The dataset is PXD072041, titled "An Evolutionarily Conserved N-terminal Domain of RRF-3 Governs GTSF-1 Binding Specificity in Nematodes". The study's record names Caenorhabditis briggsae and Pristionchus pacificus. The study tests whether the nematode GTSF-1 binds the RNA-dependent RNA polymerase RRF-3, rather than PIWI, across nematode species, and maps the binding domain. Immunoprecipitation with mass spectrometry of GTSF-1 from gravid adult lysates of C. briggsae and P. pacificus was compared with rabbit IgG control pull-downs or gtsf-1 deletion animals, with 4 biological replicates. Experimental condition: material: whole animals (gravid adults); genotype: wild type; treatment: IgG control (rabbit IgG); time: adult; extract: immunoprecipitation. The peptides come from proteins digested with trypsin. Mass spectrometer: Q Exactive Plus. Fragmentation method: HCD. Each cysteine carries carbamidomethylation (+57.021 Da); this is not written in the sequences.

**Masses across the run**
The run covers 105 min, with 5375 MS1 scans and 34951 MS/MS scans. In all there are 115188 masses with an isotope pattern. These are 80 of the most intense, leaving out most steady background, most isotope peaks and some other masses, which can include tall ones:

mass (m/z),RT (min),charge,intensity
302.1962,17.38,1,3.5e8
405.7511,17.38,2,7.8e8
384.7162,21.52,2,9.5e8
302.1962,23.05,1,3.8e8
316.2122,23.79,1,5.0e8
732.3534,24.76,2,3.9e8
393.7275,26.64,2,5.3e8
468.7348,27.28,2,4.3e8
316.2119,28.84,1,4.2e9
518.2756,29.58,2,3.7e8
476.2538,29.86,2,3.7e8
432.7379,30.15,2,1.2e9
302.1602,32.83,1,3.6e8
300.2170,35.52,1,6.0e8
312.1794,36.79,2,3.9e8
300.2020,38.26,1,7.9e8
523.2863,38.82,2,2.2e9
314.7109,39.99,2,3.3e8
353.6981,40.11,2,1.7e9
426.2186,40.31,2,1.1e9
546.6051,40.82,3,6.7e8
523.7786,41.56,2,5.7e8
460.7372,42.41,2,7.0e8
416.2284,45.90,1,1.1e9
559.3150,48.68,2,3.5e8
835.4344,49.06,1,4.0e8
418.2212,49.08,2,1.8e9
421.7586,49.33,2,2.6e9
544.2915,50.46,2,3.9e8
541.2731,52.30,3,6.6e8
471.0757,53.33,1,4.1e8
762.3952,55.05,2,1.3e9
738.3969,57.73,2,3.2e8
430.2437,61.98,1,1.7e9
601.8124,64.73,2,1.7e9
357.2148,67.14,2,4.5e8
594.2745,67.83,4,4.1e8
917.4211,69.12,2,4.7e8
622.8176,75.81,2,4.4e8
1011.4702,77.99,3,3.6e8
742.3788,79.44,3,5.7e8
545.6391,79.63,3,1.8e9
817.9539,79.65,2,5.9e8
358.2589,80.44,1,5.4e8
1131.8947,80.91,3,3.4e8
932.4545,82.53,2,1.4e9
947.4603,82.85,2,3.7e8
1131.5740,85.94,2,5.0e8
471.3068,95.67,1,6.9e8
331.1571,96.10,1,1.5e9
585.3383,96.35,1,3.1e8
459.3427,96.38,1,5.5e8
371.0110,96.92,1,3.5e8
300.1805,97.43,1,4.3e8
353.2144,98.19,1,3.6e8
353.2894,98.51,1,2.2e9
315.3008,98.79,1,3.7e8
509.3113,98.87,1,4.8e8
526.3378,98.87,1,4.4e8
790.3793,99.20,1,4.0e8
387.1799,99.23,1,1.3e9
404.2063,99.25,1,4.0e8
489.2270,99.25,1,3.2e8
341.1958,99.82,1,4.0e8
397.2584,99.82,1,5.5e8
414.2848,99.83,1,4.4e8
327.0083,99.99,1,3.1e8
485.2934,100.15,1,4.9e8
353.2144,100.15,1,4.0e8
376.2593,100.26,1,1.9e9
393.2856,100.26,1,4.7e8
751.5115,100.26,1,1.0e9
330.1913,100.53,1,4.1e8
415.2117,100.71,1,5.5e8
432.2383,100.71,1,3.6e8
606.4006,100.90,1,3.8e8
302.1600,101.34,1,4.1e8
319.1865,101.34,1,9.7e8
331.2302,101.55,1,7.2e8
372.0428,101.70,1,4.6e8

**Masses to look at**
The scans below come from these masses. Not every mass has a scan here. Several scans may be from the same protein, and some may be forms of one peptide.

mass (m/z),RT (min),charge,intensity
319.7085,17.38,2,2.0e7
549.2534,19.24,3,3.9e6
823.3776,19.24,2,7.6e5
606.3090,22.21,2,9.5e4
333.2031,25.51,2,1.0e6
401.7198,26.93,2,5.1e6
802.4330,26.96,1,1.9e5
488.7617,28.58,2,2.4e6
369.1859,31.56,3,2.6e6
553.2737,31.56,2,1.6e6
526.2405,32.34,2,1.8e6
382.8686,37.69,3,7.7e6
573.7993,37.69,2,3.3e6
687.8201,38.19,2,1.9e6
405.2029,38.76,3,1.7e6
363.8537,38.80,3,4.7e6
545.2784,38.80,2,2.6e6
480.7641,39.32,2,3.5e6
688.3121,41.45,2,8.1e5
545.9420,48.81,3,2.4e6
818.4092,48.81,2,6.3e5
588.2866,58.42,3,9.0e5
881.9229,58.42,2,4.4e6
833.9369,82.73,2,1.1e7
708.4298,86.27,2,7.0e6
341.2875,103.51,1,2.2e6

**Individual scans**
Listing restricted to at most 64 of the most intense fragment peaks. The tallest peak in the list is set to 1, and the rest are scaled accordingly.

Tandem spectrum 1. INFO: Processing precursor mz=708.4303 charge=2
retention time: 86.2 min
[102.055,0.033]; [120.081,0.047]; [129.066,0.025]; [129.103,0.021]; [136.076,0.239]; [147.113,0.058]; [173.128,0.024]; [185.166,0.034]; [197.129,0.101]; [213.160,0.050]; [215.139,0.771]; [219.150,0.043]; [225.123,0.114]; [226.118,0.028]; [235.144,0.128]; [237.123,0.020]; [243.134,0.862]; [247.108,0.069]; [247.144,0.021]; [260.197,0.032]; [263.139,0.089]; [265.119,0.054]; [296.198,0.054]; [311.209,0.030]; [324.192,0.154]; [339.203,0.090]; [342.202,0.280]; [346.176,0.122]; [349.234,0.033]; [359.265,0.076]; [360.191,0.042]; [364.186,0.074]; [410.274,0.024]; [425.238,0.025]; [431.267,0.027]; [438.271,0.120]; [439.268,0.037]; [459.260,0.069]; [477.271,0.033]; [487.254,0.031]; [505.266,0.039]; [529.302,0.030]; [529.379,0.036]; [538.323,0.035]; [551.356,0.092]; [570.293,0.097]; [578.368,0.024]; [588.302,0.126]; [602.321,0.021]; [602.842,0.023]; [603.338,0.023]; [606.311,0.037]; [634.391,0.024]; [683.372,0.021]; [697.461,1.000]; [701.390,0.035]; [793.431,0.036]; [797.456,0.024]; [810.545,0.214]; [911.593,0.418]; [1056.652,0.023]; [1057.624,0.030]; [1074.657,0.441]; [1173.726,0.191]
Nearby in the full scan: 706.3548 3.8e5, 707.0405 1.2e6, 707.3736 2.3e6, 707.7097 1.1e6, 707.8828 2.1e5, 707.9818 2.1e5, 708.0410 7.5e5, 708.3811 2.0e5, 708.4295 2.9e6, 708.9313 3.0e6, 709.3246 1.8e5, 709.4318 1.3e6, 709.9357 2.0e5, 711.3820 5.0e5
Putative peptide: EIVYTIPAGIVLK, 0.99
Protein: Uncharacterized protein (WBGene00305167, A0A8R1ZCF7, Pristionchus pacificus)
Fragment annotation:
| m/z | ion |
|---|---|
| 102.055 | a1+ |
| 129.066 | internal-AG |
| 129.103 | y1-H2O+ |
| 136.076 | Imm-Y |
| 147.113 | y1+ |
| 185.166 | internal-IV-CO |
| 213.160 | internal-IV |
| 215.139 | a2+ |
| 225.123 | b2-H2O+ |
| 226.118 | internal-PAG |
| 235.144 | internal-VY-CO |
| 237.123 | internal-YT-CO |
| 243.134 | b2+ |
| 247.108 | internal-YT-H2O |
| 260.197 | y2+ |
| 263.139 | internal-VY |
| 265.119 | internal-YT |
| 324.192 | b3-H2O+ |
| 339.203 | internal-IPAG |
| 342.202 | b3+ |
| 346.176 | internal-VYT-H2O |
| 349.234 | y7++ |
| 359.265 | y3+ |
| 364.186 | internal-VYT |
| 438.271 | internal-PAGIV |
| 477.271 | a4+ |
| 487.254 | b4-H2O+ |
| 505.266 | b4+ |
| 551.356 | internal-PAGIVL |
| 588.302 | b5-H2O+ |
| 606.311 | b5+ |
| 697.461 | y7+ |
| 701.390 | b6-H2O+ |
| 810.545 | y8+ |
| 911.593 | y9+ |
| 1056.652 | y10-H2O+ |
| 1057.624 | y10-NH3+ |
| 1074.657 | y10+ |
| 1173.726 | y11+ |

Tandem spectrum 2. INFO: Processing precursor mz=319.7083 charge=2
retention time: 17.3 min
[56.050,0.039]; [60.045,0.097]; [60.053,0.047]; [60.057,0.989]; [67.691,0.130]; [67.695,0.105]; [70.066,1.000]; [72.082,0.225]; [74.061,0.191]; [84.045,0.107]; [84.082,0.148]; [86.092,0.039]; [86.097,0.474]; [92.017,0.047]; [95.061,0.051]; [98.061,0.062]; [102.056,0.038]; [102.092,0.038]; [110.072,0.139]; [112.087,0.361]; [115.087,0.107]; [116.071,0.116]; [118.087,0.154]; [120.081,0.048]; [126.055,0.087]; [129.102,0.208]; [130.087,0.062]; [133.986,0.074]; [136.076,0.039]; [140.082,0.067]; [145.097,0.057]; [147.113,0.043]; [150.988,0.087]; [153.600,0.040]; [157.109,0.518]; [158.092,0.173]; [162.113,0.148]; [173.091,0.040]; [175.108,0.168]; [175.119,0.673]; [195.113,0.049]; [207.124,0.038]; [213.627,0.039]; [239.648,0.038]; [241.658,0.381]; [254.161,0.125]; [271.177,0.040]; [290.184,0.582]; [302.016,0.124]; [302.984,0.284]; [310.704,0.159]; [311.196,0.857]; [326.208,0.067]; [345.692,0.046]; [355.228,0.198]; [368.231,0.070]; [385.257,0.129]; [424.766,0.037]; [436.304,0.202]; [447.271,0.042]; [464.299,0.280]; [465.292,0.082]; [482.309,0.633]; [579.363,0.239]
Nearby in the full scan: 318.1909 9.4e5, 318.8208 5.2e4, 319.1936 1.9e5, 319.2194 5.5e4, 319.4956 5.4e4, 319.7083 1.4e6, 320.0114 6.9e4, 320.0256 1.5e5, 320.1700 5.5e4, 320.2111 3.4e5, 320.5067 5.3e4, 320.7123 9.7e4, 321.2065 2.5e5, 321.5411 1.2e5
Putative peptide: no reliable match

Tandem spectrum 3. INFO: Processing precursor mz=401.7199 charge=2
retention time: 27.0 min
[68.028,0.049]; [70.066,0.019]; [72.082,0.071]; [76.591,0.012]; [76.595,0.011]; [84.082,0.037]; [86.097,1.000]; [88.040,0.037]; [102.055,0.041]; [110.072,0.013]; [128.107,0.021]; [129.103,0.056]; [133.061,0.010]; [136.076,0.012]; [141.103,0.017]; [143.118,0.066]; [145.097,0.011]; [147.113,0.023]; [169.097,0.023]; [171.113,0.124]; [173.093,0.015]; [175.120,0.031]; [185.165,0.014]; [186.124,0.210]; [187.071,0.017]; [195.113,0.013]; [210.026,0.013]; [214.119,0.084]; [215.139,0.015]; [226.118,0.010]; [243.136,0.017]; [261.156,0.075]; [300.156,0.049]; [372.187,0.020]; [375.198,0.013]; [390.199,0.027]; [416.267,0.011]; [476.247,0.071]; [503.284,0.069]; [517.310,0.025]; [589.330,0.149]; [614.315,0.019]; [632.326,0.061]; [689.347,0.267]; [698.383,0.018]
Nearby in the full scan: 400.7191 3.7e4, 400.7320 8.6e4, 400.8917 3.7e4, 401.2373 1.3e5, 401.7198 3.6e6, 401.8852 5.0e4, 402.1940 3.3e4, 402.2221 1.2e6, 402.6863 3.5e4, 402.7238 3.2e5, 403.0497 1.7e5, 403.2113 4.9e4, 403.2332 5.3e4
Putative peptide: LGELENK, 0.99
Protein: Uncharacterized protein (WBGene00305167, A0A8R1ZCF7, Pristionchus pacificus)
Fragment annotation:
| m/z | ion |
|---|---|
| 84.082 | Imm-K-NH3 |
| 86.097 | Imm-L/I |
| 102.055 | Imm-E |
| 129.103 | y1-H2O+ |
| 143.118 | a2+ |
| 147.113 | y1+ |
| 171.113 | b2+ |
| 187.071 | internal-GE |
| 215.139 | internal-EL-CO |
| 243.136 | internal-EL |
| 261.156 | y2+ |
| 300.156 | b3+ |
| 372.187 | y3-H2O+ |
| 390.199 | y3+ |
| 503.284 | y4+ |
| 614.315 | y5-H2O+ |
| 632.326 | y5+ |
| 689.347 | y6+ |

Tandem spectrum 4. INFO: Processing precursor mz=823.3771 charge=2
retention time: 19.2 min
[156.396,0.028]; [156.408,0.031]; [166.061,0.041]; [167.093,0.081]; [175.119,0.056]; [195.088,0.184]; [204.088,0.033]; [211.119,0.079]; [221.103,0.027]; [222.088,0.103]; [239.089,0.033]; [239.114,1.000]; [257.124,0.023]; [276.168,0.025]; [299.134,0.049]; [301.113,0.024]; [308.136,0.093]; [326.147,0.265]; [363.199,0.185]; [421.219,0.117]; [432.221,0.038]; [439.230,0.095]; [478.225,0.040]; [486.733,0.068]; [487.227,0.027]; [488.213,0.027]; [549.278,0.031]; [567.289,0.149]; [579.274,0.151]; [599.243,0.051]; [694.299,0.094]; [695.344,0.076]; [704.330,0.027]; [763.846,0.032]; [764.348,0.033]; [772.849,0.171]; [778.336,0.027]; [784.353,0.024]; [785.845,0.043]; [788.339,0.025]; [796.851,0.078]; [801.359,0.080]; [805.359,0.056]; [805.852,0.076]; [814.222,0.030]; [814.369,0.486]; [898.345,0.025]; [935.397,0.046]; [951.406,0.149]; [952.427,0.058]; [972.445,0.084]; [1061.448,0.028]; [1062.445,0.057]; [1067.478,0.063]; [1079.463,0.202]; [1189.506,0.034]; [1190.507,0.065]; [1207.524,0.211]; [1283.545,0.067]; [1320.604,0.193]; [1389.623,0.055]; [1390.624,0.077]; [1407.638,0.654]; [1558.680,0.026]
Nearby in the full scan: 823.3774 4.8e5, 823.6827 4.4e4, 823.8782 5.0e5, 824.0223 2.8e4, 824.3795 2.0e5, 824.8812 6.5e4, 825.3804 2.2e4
Putative peptide: THSLQQQEDTDSTR, 0.99
Protein: Uncharacterized protein (WBGene00305167, A0A8R1ZCF7, Pristionchus pacificus)
Fragment annotation:
| m/z | ion |
|---|---|
| 175.119 | y1+ |
| 211.119 | a2+ |
| 221.103 | b2-H2O+ |
| 239.114 | b2+ |
| 257.124 | internal-QQ |
| 276.168 | y2+ |
| 308.136 | b3-H2O+ |
| 326.147 | b3+ |
| 363.199 | y3+ |
| 421.219 | b4-H2O+ |
| 439.230 | b4+ |
| 478.225 | y4+ |
| 549.278 | b5-H2O+ |
| 567.289 | b5+ |
| 579.274 | y5+ |
| 694.299 | y6+ |
| 695.344 | b6+ |
| 763.846 | y13-H2O++ |
| 764.348 | y13-H2O++ M+1 |
| 772.849 | y13++ |
| 814.369 | precursor-H2O++ |
| 951.406 | y8+ |
| 1061.448 | y9-H2O+ |
| 1062.445 | y9-NH3+ |
| 1067.478 | b9+ |
| 1079.463 | y9+ |
| 1189.506 | y10-H2O+ |
| 1207.524 | y10+ |
| 1283.545 | b11+ |
| 1320.604 | y11+ |
| 1389.623 | y12-H2O+ |
| 1390.624 | y12-H2O+ M+1 |
| 1407.638 | y12+ |

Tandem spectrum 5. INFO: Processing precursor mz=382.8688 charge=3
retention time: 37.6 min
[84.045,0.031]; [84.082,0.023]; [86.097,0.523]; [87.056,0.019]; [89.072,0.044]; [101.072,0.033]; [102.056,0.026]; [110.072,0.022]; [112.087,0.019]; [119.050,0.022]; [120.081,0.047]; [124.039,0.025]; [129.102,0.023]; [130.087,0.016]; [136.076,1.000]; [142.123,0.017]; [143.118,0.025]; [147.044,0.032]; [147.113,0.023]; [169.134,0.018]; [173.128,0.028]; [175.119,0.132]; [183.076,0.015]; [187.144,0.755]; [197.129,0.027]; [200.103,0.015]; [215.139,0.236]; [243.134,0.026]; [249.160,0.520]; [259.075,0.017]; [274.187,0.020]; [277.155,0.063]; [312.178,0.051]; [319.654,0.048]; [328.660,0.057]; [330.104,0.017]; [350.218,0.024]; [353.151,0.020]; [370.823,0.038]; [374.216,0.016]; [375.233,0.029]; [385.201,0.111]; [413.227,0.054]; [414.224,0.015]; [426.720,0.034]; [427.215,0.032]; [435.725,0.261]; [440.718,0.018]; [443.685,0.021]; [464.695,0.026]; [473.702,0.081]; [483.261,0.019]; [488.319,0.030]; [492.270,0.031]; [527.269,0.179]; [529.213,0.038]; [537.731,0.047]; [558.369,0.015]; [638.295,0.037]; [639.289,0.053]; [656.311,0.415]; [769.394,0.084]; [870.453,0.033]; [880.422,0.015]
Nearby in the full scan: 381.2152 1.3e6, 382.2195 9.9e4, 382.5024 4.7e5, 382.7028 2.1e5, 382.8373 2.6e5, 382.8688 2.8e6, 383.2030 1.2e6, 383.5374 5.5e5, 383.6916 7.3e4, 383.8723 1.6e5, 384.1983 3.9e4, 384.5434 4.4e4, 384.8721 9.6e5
Putative peptide: YITLENTHR, 0.99
Protein: Uncharacterized protein (WBGene00305167, A0A8R1ZCF7, Pristionchus pacificus)
Fragment annotation:
| m/z | ion |
|---|---|
| 84.045 | Imm-E-H2O |
| 86.097 | Imm-L/I |
| 87.056 | Imm-N |
| 102.056 | Imm-E |
| 110.072 | Imm-H |
| 112.087 | Imm-R-NH3 |
| 136.076 | Imm-Y |
| 175.119 | y1+ |
| 187.144 | internal-IT-CO |
| 197.129 | internal-IT-H2O |
| 215.139 | internal-IT |
| 243.134 | internal-LE |
| 249.160 | a2+ |
| 277.155 | b2+ |
| 312.178 | y2+ |
| 319.654 | y5-H2O++ |
| 328.660 | y5++ |
| 385.201 | y6++ |
| 413.227 | y3+ |
| 426.720 | y7-H2O++ |
| 427.215 | y7-NH3++ |
| 435.725 | y7++ |
| 483.261 | y8-H2O++ |
| 492.270 | y8++ |
| 527.269 | y4+ |
| 638.295 | y5-H2O+ |
| 639.289 | y5-NH3+ |
| 656.311 | y5+ |
| 769.394 | y6+ |

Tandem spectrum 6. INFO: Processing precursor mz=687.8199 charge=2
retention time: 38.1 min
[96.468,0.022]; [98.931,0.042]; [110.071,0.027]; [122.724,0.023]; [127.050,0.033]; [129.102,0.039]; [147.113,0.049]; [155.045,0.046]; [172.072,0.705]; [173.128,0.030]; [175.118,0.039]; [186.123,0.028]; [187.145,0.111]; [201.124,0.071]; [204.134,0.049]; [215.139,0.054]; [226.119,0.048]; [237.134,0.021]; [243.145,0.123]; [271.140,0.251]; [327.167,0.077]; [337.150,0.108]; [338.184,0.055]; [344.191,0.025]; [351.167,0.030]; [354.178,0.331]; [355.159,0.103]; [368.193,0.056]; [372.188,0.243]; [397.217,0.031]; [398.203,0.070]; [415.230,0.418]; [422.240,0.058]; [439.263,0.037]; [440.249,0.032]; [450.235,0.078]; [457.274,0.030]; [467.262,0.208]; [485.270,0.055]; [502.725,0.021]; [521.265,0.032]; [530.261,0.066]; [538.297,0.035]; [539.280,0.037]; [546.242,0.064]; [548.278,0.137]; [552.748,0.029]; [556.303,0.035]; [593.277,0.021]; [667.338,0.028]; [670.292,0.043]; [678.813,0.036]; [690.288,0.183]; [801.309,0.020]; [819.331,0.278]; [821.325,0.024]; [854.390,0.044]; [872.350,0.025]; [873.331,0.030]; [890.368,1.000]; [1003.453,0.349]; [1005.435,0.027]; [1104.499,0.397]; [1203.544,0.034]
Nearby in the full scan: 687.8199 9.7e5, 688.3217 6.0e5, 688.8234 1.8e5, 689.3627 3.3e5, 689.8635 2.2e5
Putative peptide: GNVTIAECDPNGK, 0.99
Protein: Uncharacterized protein (WBGene00305167, A0A8R1ZCF7, Pristionchus pacificus)
Fragment annotation:
| m/z | ion |
|---|---|
| 129.102 | y1-H2O+ |
| 147.113 | y1+ |
| 155.045 | b2-NH3+ |
| 172.072 | b2+ |
| 173.128 | internal-VT-CO |
| 186.123 | y2-H2O+ |
| 187.145 | internal-TI-CO |
| 201.124 | internal-VT |
| 204.134 | y2+ |
| 215.139 | internal-TI |
| 243.145 | a3+ |
| 271.140 | b3+ |
| 344.191 | a4+ |
| 354.178 | b4-H2O+ |
| 355.159 | b4-NH3+ |
| 372.188 | b4+ |
| 397.217 | y4-H2O+ |
| 398.203 | y4-NH3+ |
| 415.230 | y4+ |
| 457.274 | a5+ |
| 467.262 | b5-H2O+ |
| 485.270 | b5+ |
| 530.261 | y5+ |
| 538.297 | b6-H2O+ |
| 539.280 | b6-NH3+ |
| 552.748 | y10++ |
| 593.277 | y11-H2O++ |
| 667.338 | b7-H2O+ |
| 678.813 | precursor-H2O++ |
| 690.288 | y6+ |
| 819.331 | y7+ |
| 872.350 | y8-H2O+ |
| 890.368 | y8+ |
| 1003.453 | y9+ |
| 1104.499 | y10+ |

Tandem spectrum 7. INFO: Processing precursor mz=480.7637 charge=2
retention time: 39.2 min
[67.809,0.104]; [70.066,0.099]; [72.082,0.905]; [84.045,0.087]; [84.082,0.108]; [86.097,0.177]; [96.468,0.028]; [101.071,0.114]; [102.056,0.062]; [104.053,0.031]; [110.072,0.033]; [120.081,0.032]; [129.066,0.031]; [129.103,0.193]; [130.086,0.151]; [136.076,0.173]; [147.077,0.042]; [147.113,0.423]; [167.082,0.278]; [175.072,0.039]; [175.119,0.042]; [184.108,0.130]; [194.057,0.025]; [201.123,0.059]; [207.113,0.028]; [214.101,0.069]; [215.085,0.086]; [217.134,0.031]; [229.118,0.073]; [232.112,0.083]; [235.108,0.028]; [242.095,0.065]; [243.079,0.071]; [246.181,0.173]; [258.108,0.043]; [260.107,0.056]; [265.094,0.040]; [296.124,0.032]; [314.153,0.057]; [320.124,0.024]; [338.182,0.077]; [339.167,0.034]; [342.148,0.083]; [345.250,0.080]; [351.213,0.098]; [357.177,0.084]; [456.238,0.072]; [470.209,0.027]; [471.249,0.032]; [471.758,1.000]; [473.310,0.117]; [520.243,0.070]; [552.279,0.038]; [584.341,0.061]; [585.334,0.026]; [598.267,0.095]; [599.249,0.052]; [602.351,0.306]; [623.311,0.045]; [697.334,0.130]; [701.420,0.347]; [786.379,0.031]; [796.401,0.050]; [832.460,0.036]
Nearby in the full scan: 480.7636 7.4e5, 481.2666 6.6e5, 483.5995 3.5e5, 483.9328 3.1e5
Putative peptide: QMVEQVVK, 0.99
Protein: Uncharacterized protein (WBGene00305167, A0A8R1ZCF7, Pristionchus pacificus)
Fragment annotation:
| m/z | ion |
|---|---|
| 72.082 | Imm-V |
| 84.045 | Imm-E-H2O |
| 84.082 | Imm-K-NH3 |
| 101.071 | a1+ |
| 102.056 | Imm-E |
| 104.053 | Imm-M |
| 129.103 | y1-H2O+ |
| 130.086 | y1-NH3+ |
| 147.113 | y1+ |
| 201.123 | internal-VE-CO |
| 229.118 | internal-VE |
| 232.112 | a2+ |
| 242.095 | b2-H2O+ |
| 243.079 | b2-NH3+ |
| 246.181 | y2+ |
| 258.108 | internal-EQ |
| 260.107 | b2+ |
| 339.167 | internal-VEQ-H2O |
| 342.148 | b3-NH3+ |
| 345.250 | y3+ |
| 351.213 | y6++ |
| 357.177 | internal-VEQ |
| 470.209 | b4-H2O+ |
| 471.758 | precursor-H2O++ |
| 473.310 | y4+ |
| 584.341 | y5-H2O+ |
| 598.267 | b5-H2O+ |
| 599.249 | b5-NH3+ |
| 602.351 | y5+ |
| 697.334 | b6-H2O+ |
| 701.420 | y6+ |
| 796.401 | b7-H2O+ |
| 832.460 | y7+ |

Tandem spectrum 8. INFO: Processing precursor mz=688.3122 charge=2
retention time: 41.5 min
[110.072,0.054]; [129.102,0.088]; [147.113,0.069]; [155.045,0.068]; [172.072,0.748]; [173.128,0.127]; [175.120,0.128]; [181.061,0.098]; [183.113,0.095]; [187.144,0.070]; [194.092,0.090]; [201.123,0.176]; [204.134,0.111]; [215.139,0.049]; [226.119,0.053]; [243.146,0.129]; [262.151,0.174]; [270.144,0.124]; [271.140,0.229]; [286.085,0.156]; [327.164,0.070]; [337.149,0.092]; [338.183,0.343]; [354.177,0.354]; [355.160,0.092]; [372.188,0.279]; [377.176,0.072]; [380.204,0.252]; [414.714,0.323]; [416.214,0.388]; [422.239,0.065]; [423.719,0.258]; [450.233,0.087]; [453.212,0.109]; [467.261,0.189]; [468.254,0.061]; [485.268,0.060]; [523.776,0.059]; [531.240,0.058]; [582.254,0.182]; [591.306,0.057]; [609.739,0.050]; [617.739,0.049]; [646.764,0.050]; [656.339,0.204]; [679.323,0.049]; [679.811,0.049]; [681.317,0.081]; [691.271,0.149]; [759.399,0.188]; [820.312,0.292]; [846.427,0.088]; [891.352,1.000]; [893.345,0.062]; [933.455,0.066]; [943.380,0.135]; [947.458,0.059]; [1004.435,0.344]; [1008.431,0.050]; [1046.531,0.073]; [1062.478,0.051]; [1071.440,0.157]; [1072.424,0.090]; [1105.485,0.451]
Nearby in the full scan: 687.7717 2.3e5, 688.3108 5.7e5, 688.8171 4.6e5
Against scan 6, the neutral mass is about 0.98 Da heavier. Shared peaks include scan 6's b2+, b3+, b4+, b5+, y1+ and y2+. Moved by the same mass: that scan's y4+ to 416.214, y5+ to 531.240, y6+ to 691.271, y7+ to 820.312, y8+ to 891.352.
Putative peptide: GNVTIAECDPN[Deamidated]GK, 0.95
Protein: Uncharacterized protein (WBGene00305167, A0A8R1ZCF7, Pristionchus pacificus)
Fragment annotation:
| m/z | ion |
|---|---|
| 129.102 | y1-H2O+ |
| 147.113 | y1+ |
| 155.045 | b2-NH3+ |
| 172.072 | b2+ |
| 173.128 | internal-VT-CO |
| 183.113 | internal-VT-H2O |
| 187.144 | internal-TI-CO |
| 201.123 | internal-VT |
| 204.134 | y2+ |
| 215.139 | internal-TI |
| 243.146 | a3+ |
| 271.140 | b3+ |
| 354.177 | b4-H2O+ |
| 355.160 | b4-NH3+ |
| 372.188 | b4+ |
| 416.214 | y4+ |
| 467.261 | b5-H2O+ |
| 485.268 | b5+ |
| 531.240 | y5+ |
| 691.271 | y6+ |
| 820.312 | y7+ |
| 891.352 | y8+ |
| 943.380 | b9-NH3+ |
| 1004.435 | y9+ |
| 1105.485 | y10+ |

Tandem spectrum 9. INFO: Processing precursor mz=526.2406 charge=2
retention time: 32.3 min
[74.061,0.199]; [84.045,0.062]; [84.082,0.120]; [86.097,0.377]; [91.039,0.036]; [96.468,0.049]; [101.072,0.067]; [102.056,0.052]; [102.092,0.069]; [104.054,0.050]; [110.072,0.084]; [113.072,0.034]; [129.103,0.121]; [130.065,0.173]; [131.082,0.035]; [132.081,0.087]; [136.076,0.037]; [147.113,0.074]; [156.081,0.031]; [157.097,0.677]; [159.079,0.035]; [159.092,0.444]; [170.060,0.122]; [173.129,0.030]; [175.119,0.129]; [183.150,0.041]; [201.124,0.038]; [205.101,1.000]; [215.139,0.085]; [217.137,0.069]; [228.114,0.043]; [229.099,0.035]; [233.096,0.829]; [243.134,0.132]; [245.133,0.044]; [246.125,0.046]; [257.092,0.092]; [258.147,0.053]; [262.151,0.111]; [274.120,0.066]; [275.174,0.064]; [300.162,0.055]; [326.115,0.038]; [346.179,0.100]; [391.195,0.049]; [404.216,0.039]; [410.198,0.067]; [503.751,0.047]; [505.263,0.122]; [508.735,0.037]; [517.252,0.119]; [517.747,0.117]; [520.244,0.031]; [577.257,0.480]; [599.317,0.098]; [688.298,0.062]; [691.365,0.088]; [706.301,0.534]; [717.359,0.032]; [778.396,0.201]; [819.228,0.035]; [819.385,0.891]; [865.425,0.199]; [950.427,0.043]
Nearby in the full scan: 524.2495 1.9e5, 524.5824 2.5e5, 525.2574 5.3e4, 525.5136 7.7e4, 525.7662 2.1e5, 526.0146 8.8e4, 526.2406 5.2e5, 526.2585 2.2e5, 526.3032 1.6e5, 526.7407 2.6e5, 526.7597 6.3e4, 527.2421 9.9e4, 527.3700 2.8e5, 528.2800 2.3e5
Putative peptide: TMLEGEESR, 0.99
Protein: Uncharacterized protein (WBGene00305167, A0A8R1ZCF7, Pristionchus pacificus)
Fragment annotation:
| m/z | ion |
|---|---|
| 74.061 | a1+ |
| 84.045 | Imm-E-H2O |
| 86.097 | Imm-L/I |
| 102.056 | Imm-E |
| 104.054 | Imm-M |
| 175.119 | y1+ |
| 205.101 | a2+ |
| 215.139 | internal-LE-CO |
| 217.137 | internal-ML-CO |
| 233.096 | b2+ |
| 243.134 | internal-LE |
| 245.133 | internal-ML |
| 262.151 | y2+ |
| 346.179 | b3+ |
| 391.195 | y3+ |
| 410.198 | y7++ |
| 577.257 | y5+ |
| 688.298 | y6-H2O+ |
| 706.301 | y6+ |
| 819.385 | y7+ |
| 950.427 | y8+ |

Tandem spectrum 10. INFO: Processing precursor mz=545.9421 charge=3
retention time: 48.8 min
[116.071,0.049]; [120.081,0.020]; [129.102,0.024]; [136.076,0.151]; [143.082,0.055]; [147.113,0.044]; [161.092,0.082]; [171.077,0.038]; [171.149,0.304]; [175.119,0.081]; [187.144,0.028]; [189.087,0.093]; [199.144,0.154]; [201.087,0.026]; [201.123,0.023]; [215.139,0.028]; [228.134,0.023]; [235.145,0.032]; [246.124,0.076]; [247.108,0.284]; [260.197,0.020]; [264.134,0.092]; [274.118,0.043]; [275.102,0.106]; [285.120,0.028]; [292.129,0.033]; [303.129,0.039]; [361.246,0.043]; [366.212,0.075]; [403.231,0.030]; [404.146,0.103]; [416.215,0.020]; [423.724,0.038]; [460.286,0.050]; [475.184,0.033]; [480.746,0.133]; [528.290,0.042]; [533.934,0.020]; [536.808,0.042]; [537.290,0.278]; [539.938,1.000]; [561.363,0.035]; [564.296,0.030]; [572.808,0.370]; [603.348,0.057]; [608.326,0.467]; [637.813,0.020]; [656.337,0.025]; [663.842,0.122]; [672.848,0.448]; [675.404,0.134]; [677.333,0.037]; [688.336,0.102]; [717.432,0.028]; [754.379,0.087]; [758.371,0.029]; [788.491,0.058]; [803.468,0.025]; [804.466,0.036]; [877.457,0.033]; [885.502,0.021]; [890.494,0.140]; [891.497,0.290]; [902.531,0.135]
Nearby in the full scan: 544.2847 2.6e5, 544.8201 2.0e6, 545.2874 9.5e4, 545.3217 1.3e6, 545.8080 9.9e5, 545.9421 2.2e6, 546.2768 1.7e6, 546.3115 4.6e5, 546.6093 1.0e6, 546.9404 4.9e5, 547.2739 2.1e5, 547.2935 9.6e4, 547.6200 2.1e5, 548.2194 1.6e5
Putative peptide: QYEAALNDRDATLR, 0.99
Protein: Uncharacterized protein (WBGene00305167, A0A8R1ZCF7, Pristionchus pacificus)
Fragment annotation:
| m/z | ion |
|---|---|
| 136.076 | Imm-Y |
| 143.082 | internal-AA |
| 175.119 | y1+ |
| 187.144 | internal-TL-CO |
| 201.087 | internal-EA |
| 215.139 | internal-TL |
| 228.134 | internal-LN |
| 264.134 | a2+ |
| 274.118 | b2-H2O+ |
| 275.102 | b2-NH3+ |
| 292.129 | b2+ |
| 366.212 | y6++ |
| 404.146 | b3-NH3+ |
| 423.724 | y7++ |
| 460.286 | y4+ |
| 475.184 | b4-NH3+ |
| 480.746 | y8++ |
| 537.290 | y9++ |
| 539.938 | precursor-H2O+++ |
| 564.296 | y10-NH3++ |
| 572.808 | y10++ |
| 608.326 | y11++ |
| 663.842 | y12-H2O++ |
| 672.848 | y12++ |
| 754.379 | y13++ |
Likely also present: VVSSISIGQAK (2+, m/z 544.82): y1+ 147.113, b2+ 199.144, y4+ 403.231, y6+ 603.348, y8+ 803.468, y9+ 890.494

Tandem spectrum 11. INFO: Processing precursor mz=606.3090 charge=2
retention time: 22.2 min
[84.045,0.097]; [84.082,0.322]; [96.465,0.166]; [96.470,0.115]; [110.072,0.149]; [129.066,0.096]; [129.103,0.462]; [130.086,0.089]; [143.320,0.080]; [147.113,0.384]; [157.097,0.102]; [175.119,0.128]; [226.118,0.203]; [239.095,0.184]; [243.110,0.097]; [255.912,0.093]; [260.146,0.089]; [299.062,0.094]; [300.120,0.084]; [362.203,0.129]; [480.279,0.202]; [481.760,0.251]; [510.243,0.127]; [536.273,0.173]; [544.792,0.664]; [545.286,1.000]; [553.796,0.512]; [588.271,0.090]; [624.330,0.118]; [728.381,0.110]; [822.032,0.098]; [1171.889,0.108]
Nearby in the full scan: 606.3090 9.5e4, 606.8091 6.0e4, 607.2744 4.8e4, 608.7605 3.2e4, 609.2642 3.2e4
Putative peptide: unidentified

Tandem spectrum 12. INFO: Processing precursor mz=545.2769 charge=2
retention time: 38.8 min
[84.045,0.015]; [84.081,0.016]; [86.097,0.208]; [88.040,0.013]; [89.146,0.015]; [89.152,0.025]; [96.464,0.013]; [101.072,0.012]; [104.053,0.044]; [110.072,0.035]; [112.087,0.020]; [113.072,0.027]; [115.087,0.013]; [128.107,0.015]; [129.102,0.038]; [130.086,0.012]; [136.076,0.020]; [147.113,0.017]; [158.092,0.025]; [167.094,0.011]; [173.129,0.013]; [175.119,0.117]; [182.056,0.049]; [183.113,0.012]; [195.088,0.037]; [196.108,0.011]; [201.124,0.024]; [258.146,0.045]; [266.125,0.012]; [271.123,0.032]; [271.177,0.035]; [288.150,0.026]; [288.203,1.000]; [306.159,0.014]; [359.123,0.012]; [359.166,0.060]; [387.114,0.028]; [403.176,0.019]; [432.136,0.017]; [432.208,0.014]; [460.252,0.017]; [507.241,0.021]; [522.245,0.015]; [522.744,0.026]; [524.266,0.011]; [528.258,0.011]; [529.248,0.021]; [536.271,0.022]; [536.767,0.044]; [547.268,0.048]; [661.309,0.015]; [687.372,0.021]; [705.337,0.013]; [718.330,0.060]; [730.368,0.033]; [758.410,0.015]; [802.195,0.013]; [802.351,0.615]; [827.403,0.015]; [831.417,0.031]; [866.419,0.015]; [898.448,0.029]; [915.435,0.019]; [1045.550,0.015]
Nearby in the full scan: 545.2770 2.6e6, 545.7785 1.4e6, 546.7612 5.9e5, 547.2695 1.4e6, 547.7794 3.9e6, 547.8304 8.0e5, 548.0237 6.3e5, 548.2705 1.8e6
Putative peptide: MRDNIGDLR, 0.90
Protein: Uncharacterized protein (WBGene00305167, A0A8R1ZCF7, Pristionchus pacificus)
Fragment annotation:
| m/z | ion |
|---|---|
| 86.097 | Imm-L/I |
| 88.040 | Imm-D |
| 104.053 | Imm-M |
| 112.087 | Imm-R-NH3 |
| 158.092 | y1-NH3+ |
| 175.119 | y1+ |
| 271.123 | b2-NH3+ |
| 271.177 | y2-NH3+ |
| 288.150 | b2+ |
| 288.203 | y2+ |
| 403.176 | b3+ |
| 460.252 | y4+ |
| 536.271 | precursor-H2O++ |
| 536.767 | precursor-NH3++ |
| 687.372 | y6+ |
| 802.351 | b7+ |
| 915.435 | b8+ |

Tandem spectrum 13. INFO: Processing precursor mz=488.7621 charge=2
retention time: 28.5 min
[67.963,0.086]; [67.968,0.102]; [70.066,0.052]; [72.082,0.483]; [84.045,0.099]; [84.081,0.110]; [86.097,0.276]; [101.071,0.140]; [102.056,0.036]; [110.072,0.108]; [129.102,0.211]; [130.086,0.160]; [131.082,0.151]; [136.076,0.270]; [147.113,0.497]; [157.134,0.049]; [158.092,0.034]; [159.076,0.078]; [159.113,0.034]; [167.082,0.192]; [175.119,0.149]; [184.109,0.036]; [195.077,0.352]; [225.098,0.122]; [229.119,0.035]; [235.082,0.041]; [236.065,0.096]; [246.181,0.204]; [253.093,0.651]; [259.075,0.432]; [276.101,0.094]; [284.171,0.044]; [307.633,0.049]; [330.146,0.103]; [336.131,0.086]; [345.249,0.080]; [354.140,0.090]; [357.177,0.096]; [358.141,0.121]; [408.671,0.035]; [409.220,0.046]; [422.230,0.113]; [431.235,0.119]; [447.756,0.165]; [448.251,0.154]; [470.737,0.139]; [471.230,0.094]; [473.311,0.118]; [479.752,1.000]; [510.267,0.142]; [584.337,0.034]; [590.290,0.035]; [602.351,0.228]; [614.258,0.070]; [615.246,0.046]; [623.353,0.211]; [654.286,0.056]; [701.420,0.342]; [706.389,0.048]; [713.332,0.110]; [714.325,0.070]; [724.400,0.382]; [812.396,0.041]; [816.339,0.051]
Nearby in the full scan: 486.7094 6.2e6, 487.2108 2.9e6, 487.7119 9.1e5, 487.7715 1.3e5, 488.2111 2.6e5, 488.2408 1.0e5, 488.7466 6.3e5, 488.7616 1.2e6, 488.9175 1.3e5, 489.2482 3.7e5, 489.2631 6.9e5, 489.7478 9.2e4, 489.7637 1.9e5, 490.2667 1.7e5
Relative to scan 7, the neutral mass is about 16.00 Da heavier. The peaks in common include scan 7's y1+, y2+, y3+, y4+, y5+ and y6+. Moved by the same mass: that scan's b2+ to 276.101.
Putative peptide: QM[Oxidation]VEQVVK, 0.99
Protein: Uncharacterized protein (WBGene00305167, A0A8R1ZCF7, Pristionchus pacificus)
Fragment annotation:
| m/z | ion |
|---|---|
| 72.082 | Imm-V |
| 84.045 | Imm-E-H2O |
| 84.081 | Imm-K-NH3 |
| 101.071 | a1+ |
| 102.056 | Imm-E |
| 129.102 | y1-H2O+ |
| 130.086 | y1-NH3+ |
| 147.113 | y1+ |
| 229.119 | internal-VE |
| 246.181 | y2+ |
| 259.075 | b2-NH3+ |
| 276.101 | b2+ |
| 345.249 | y3+ |
| 357.177 | internal-VEQ |
| 358.141 | b3-NH3+ |
| 473.311 | y4+ |
| 479.752 | precursor-H2O++ |
| 584.337 | y5-H2O+ |
| 602.351 | y5+ |
| 614.258 | b5-H2O+ |
| 615.246 | b5-NH3+ |
| 701.420 | y6+ |
| 713.332 | b6-H2O+ |
| 812.396 | b7-H2O+ |

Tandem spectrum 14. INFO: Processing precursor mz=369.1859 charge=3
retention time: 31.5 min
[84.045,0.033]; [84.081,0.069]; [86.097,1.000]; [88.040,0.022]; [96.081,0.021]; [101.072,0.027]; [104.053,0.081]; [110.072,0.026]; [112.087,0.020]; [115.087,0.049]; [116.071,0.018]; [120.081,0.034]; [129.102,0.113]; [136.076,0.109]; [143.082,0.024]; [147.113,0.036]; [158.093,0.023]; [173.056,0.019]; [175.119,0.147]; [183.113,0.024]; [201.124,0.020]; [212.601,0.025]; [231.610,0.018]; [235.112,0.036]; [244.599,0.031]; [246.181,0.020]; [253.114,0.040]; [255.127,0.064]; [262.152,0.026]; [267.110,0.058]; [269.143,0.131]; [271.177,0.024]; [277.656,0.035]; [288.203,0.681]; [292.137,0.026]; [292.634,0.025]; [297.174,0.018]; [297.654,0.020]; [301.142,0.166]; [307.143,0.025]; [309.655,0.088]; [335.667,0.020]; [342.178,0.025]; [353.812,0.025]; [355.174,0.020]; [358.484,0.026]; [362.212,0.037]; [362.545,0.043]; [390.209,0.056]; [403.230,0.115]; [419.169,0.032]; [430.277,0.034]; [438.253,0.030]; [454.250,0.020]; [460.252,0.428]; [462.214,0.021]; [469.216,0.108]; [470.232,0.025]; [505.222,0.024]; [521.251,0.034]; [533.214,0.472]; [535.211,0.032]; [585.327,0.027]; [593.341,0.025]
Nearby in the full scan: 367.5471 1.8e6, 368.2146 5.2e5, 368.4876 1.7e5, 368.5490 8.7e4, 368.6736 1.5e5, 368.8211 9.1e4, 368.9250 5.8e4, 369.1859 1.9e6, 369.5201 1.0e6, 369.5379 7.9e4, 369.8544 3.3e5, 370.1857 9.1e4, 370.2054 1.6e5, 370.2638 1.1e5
Relative to scan 12, the neutral mass is about 16.00 Da heavier. Recurring here: that scan's y1+, y2+ and y4+. Shifted by that mass: scan 12's b3+ to 419.169.
Putative peptide: M[Oxidation]RDNIGDLR, 0.99
Protein: Uncharacterized protein (WBGene00305167, A0A8R1ZCF7, Pristionchus pacificus)
Fragment annotation:
| m/z | ion |
|---|---|
| 86.097 | Imm-L/I |
| 88.040 | Imm-D |
| 104.053 | Imm-M |
| 112.087 | Imm-R-NH3 |
| 158.093 | y1-NH3+ |
| 173.056 | internal-GD |
| 175.119 | y1+ |
| 267.110 | b4++ |
| 271.177 | y2-NH3+ |
| 288.203 | y2+ |
| 355.174 | b3-CH4SO+ |
| 403.230 | y3+ |
| 419.169 | b3+ |
| 460.252 | y4+ |
| 469.216 | b4-CH4SO+ |
| 505.222 | a4+ |
| 533.214 | b4+ |

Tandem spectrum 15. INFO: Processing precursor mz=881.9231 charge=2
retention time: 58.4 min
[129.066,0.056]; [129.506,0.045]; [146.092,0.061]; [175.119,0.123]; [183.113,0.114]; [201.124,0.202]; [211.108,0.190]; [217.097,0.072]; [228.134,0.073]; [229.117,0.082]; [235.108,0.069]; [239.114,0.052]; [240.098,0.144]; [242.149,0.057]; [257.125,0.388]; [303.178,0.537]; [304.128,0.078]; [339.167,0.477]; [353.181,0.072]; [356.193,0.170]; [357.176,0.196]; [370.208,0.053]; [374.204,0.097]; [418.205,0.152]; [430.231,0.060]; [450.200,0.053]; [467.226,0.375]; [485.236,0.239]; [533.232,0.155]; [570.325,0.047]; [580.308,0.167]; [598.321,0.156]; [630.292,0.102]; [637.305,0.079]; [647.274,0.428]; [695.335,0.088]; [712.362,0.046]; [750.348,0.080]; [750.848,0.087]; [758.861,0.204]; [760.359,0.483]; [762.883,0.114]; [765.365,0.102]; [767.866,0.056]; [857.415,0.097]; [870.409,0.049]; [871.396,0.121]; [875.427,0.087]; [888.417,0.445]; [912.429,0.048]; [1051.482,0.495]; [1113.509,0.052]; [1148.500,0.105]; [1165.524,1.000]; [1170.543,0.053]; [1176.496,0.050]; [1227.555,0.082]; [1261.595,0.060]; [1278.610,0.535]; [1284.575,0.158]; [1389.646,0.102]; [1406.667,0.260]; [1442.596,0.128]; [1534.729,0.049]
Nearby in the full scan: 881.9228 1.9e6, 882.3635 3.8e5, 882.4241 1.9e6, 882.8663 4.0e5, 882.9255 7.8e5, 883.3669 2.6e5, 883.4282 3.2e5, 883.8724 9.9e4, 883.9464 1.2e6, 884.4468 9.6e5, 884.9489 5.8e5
Putative peptide: EVQQLNYQLNDDQR, 0.99
Protein: Uncharacterized protein (WBGene00305167, A0A8R1ZCF7, Pristionchus pacificus)
Fragment annotation:
| m/z | ion |
|---|---|
| 175.119 | y1+ |
| 201.124 | a2+ |
| 211.108 | b2-H2O+ |
| 228.134 | internal-VQ |
| 229.117 | b2+ |
| 242.149 | internal-QL |
| 257.125 | internal-QQ |
| 303.178 | y2+ |
| 339.167 | b3-H2O+ |
| 356.193 | internal-VQQ |
| 357.176 | b3+ |
| 370.208 | internal-QQL |
| 418.205 | y3+ |
| 467.226 | b4-H2O+ |
| 485.236 | b4+ |
| 533.232 | y4+ |
| 570.325 | a5+ |
| 580.308 | b5-H2O+ |
| 598.321 | b5+ |
| 647.274 | y5+ |
| 695.335 | b6-NH3+ |
| 712.362 | b6+ |
| 758.861 | y12-H2O++ |
| 760.359 | y6+ |
| 767.866 | y12++ |
| 857.415 | b7-H2O+ |
| 870.409 | y7-H2O+ |
| 871.396 | y7-NH3+ |
| 875.427 | b7+ |
| 888.417 | y7+ |
| 1051.482 | y8+ |
| 1148.500 | y9-NH3+ |
| 1165.524 | y9+ |
| 1278.610 | y10+ |
| 1389.646 | y11-NH3+ |
| 1406.667 | y11+ |
| 1534.729 | y12+ |

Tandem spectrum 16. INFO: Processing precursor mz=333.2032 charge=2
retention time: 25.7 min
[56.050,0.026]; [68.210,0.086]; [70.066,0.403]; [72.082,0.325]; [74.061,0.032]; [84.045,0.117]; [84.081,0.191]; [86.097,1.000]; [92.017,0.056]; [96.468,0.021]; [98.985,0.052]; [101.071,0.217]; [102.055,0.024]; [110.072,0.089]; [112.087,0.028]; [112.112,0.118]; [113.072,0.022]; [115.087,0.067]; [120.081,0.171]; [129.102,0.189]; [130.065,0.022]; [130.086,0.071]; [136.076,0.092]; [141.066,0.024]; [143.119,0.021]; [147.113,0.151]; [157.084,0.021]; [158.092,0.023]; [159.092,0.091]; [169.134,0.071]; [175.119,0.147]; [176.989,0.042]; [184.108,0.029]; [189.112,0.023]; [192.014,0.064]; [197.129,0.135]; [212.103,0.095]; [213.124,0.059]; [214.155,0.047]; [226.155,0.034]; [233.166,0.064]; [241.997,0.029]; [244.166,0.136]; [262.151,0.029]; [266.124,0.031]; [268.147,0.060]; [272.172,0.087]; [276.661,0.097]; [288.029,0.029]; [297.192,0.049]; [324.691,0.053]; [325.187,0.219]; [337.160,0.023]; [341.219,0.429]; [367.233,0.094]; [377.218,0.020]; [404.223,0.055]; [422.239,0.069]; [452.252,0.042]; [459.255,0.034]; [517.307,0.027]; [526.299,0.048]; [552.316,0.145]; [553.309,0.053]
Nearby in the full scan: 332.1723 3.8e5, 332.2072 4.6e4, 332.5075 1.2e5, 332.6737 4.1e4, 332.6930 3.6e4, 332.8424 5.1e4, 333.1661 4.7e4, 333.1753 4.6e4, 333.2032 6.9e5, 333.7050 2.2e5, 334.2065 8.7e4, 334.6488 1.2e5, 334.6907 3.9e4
Putative peptide: not identified

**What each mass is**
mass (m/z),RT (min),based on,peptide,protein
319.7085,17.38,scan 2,unassigned,-
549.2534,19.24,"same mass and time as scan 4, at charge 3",THSLQQQEDTDSTR,Uncharacterized protein (A0A8R1ZCF7)
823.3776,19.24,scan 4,THSLQQQEDTDSTR,Uncharacterized protein (A0A8R1ZCF7)
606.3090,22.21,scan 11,unassigned,-
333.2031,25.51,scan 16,unassigned,-
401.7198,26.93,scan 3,LGELENK,Uncharacterized protein (A0A8R1ZCF7)
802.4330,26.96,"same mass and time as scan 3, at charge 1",LGELENK,Uncharacterized protein (A0A8R1ZCF7)
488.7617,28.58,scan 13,QM[Oxidation]VEQVVK,Uncharacterized protein (A0A8R1ZCF7)
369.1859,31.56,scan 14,M[Oxidation]RDNIGDLR,Uncharacterized protein (A0A8R1ZCF7)
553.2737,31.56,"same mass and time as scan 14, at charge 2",M[Oxidation]RDNIGDLR,Uncharacterized protein (A0A8R1ZCF7)
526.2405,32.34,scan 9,TMLEGEESR,Uncharacterized protein (A0A8R1ZCF7)
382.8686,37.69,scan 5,YITLENTHR,Uncharacterized protein (A0A8R1ZCF7)
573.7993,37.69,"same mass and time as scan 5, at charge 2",YITLENTHR,Uncharacterized protein (A0A8R1ZCF7)
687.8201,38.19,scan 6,GNVTIAECDPNGK,Uncharacterized protein (A0A8R1ZCF7)
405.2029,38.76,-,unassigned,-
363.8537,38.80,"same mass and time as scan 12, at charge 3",MRDNIGDLR,Uncharacterized protein (A0A8R1ZCF7)
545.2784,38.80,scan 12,MRDNIGDLR,Uncharacterized protein (A0A8R1ZCF7)
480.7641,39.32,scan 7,QMVEQVVK,Uncharacterized protein (A0A8R1ZCF7)
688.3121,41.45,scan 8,GNVTIAECDPN[Deamidated]GK,Uncharacterized protein (A0A8R1ZCF7)
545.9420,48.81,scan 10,QYEAALNDRDATLR,Uncharacterized protein (A0A8R1ZCF7)
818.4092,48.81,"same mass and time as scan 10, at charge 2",QYEAALNDRDATLR,Uncharacterized protein (A0A8R1ZCF7)
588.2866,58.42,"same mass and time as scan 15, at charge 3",EVQQLNYQLNDDQR,Uncharacterized protein (A0A8R1ZCF7)
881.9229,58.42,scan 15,EVQQLNYQLNDDQR,Uncharacterized protein (A0A8R1ZCF7)
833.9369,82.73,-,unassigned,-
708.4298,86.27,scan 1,EIVYTIPAGIVLK,Uncharacterized protein (A0A8R1ZCF7)
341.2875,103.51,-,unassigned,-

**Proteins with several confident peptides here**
- Scans 1, 3, 4, 5, 6, 7, 8, 9, 10, 12, 13, 14 and 15: 10 peptides of Uncharacterized protein (WBGene00305167, A0A8R1ZCF7, Pristionchus pacificus). These scans cover residues 341-349, 352-358, 365-392, 424-432, 437-458, 476-497 and 517-529 of its 589 residues.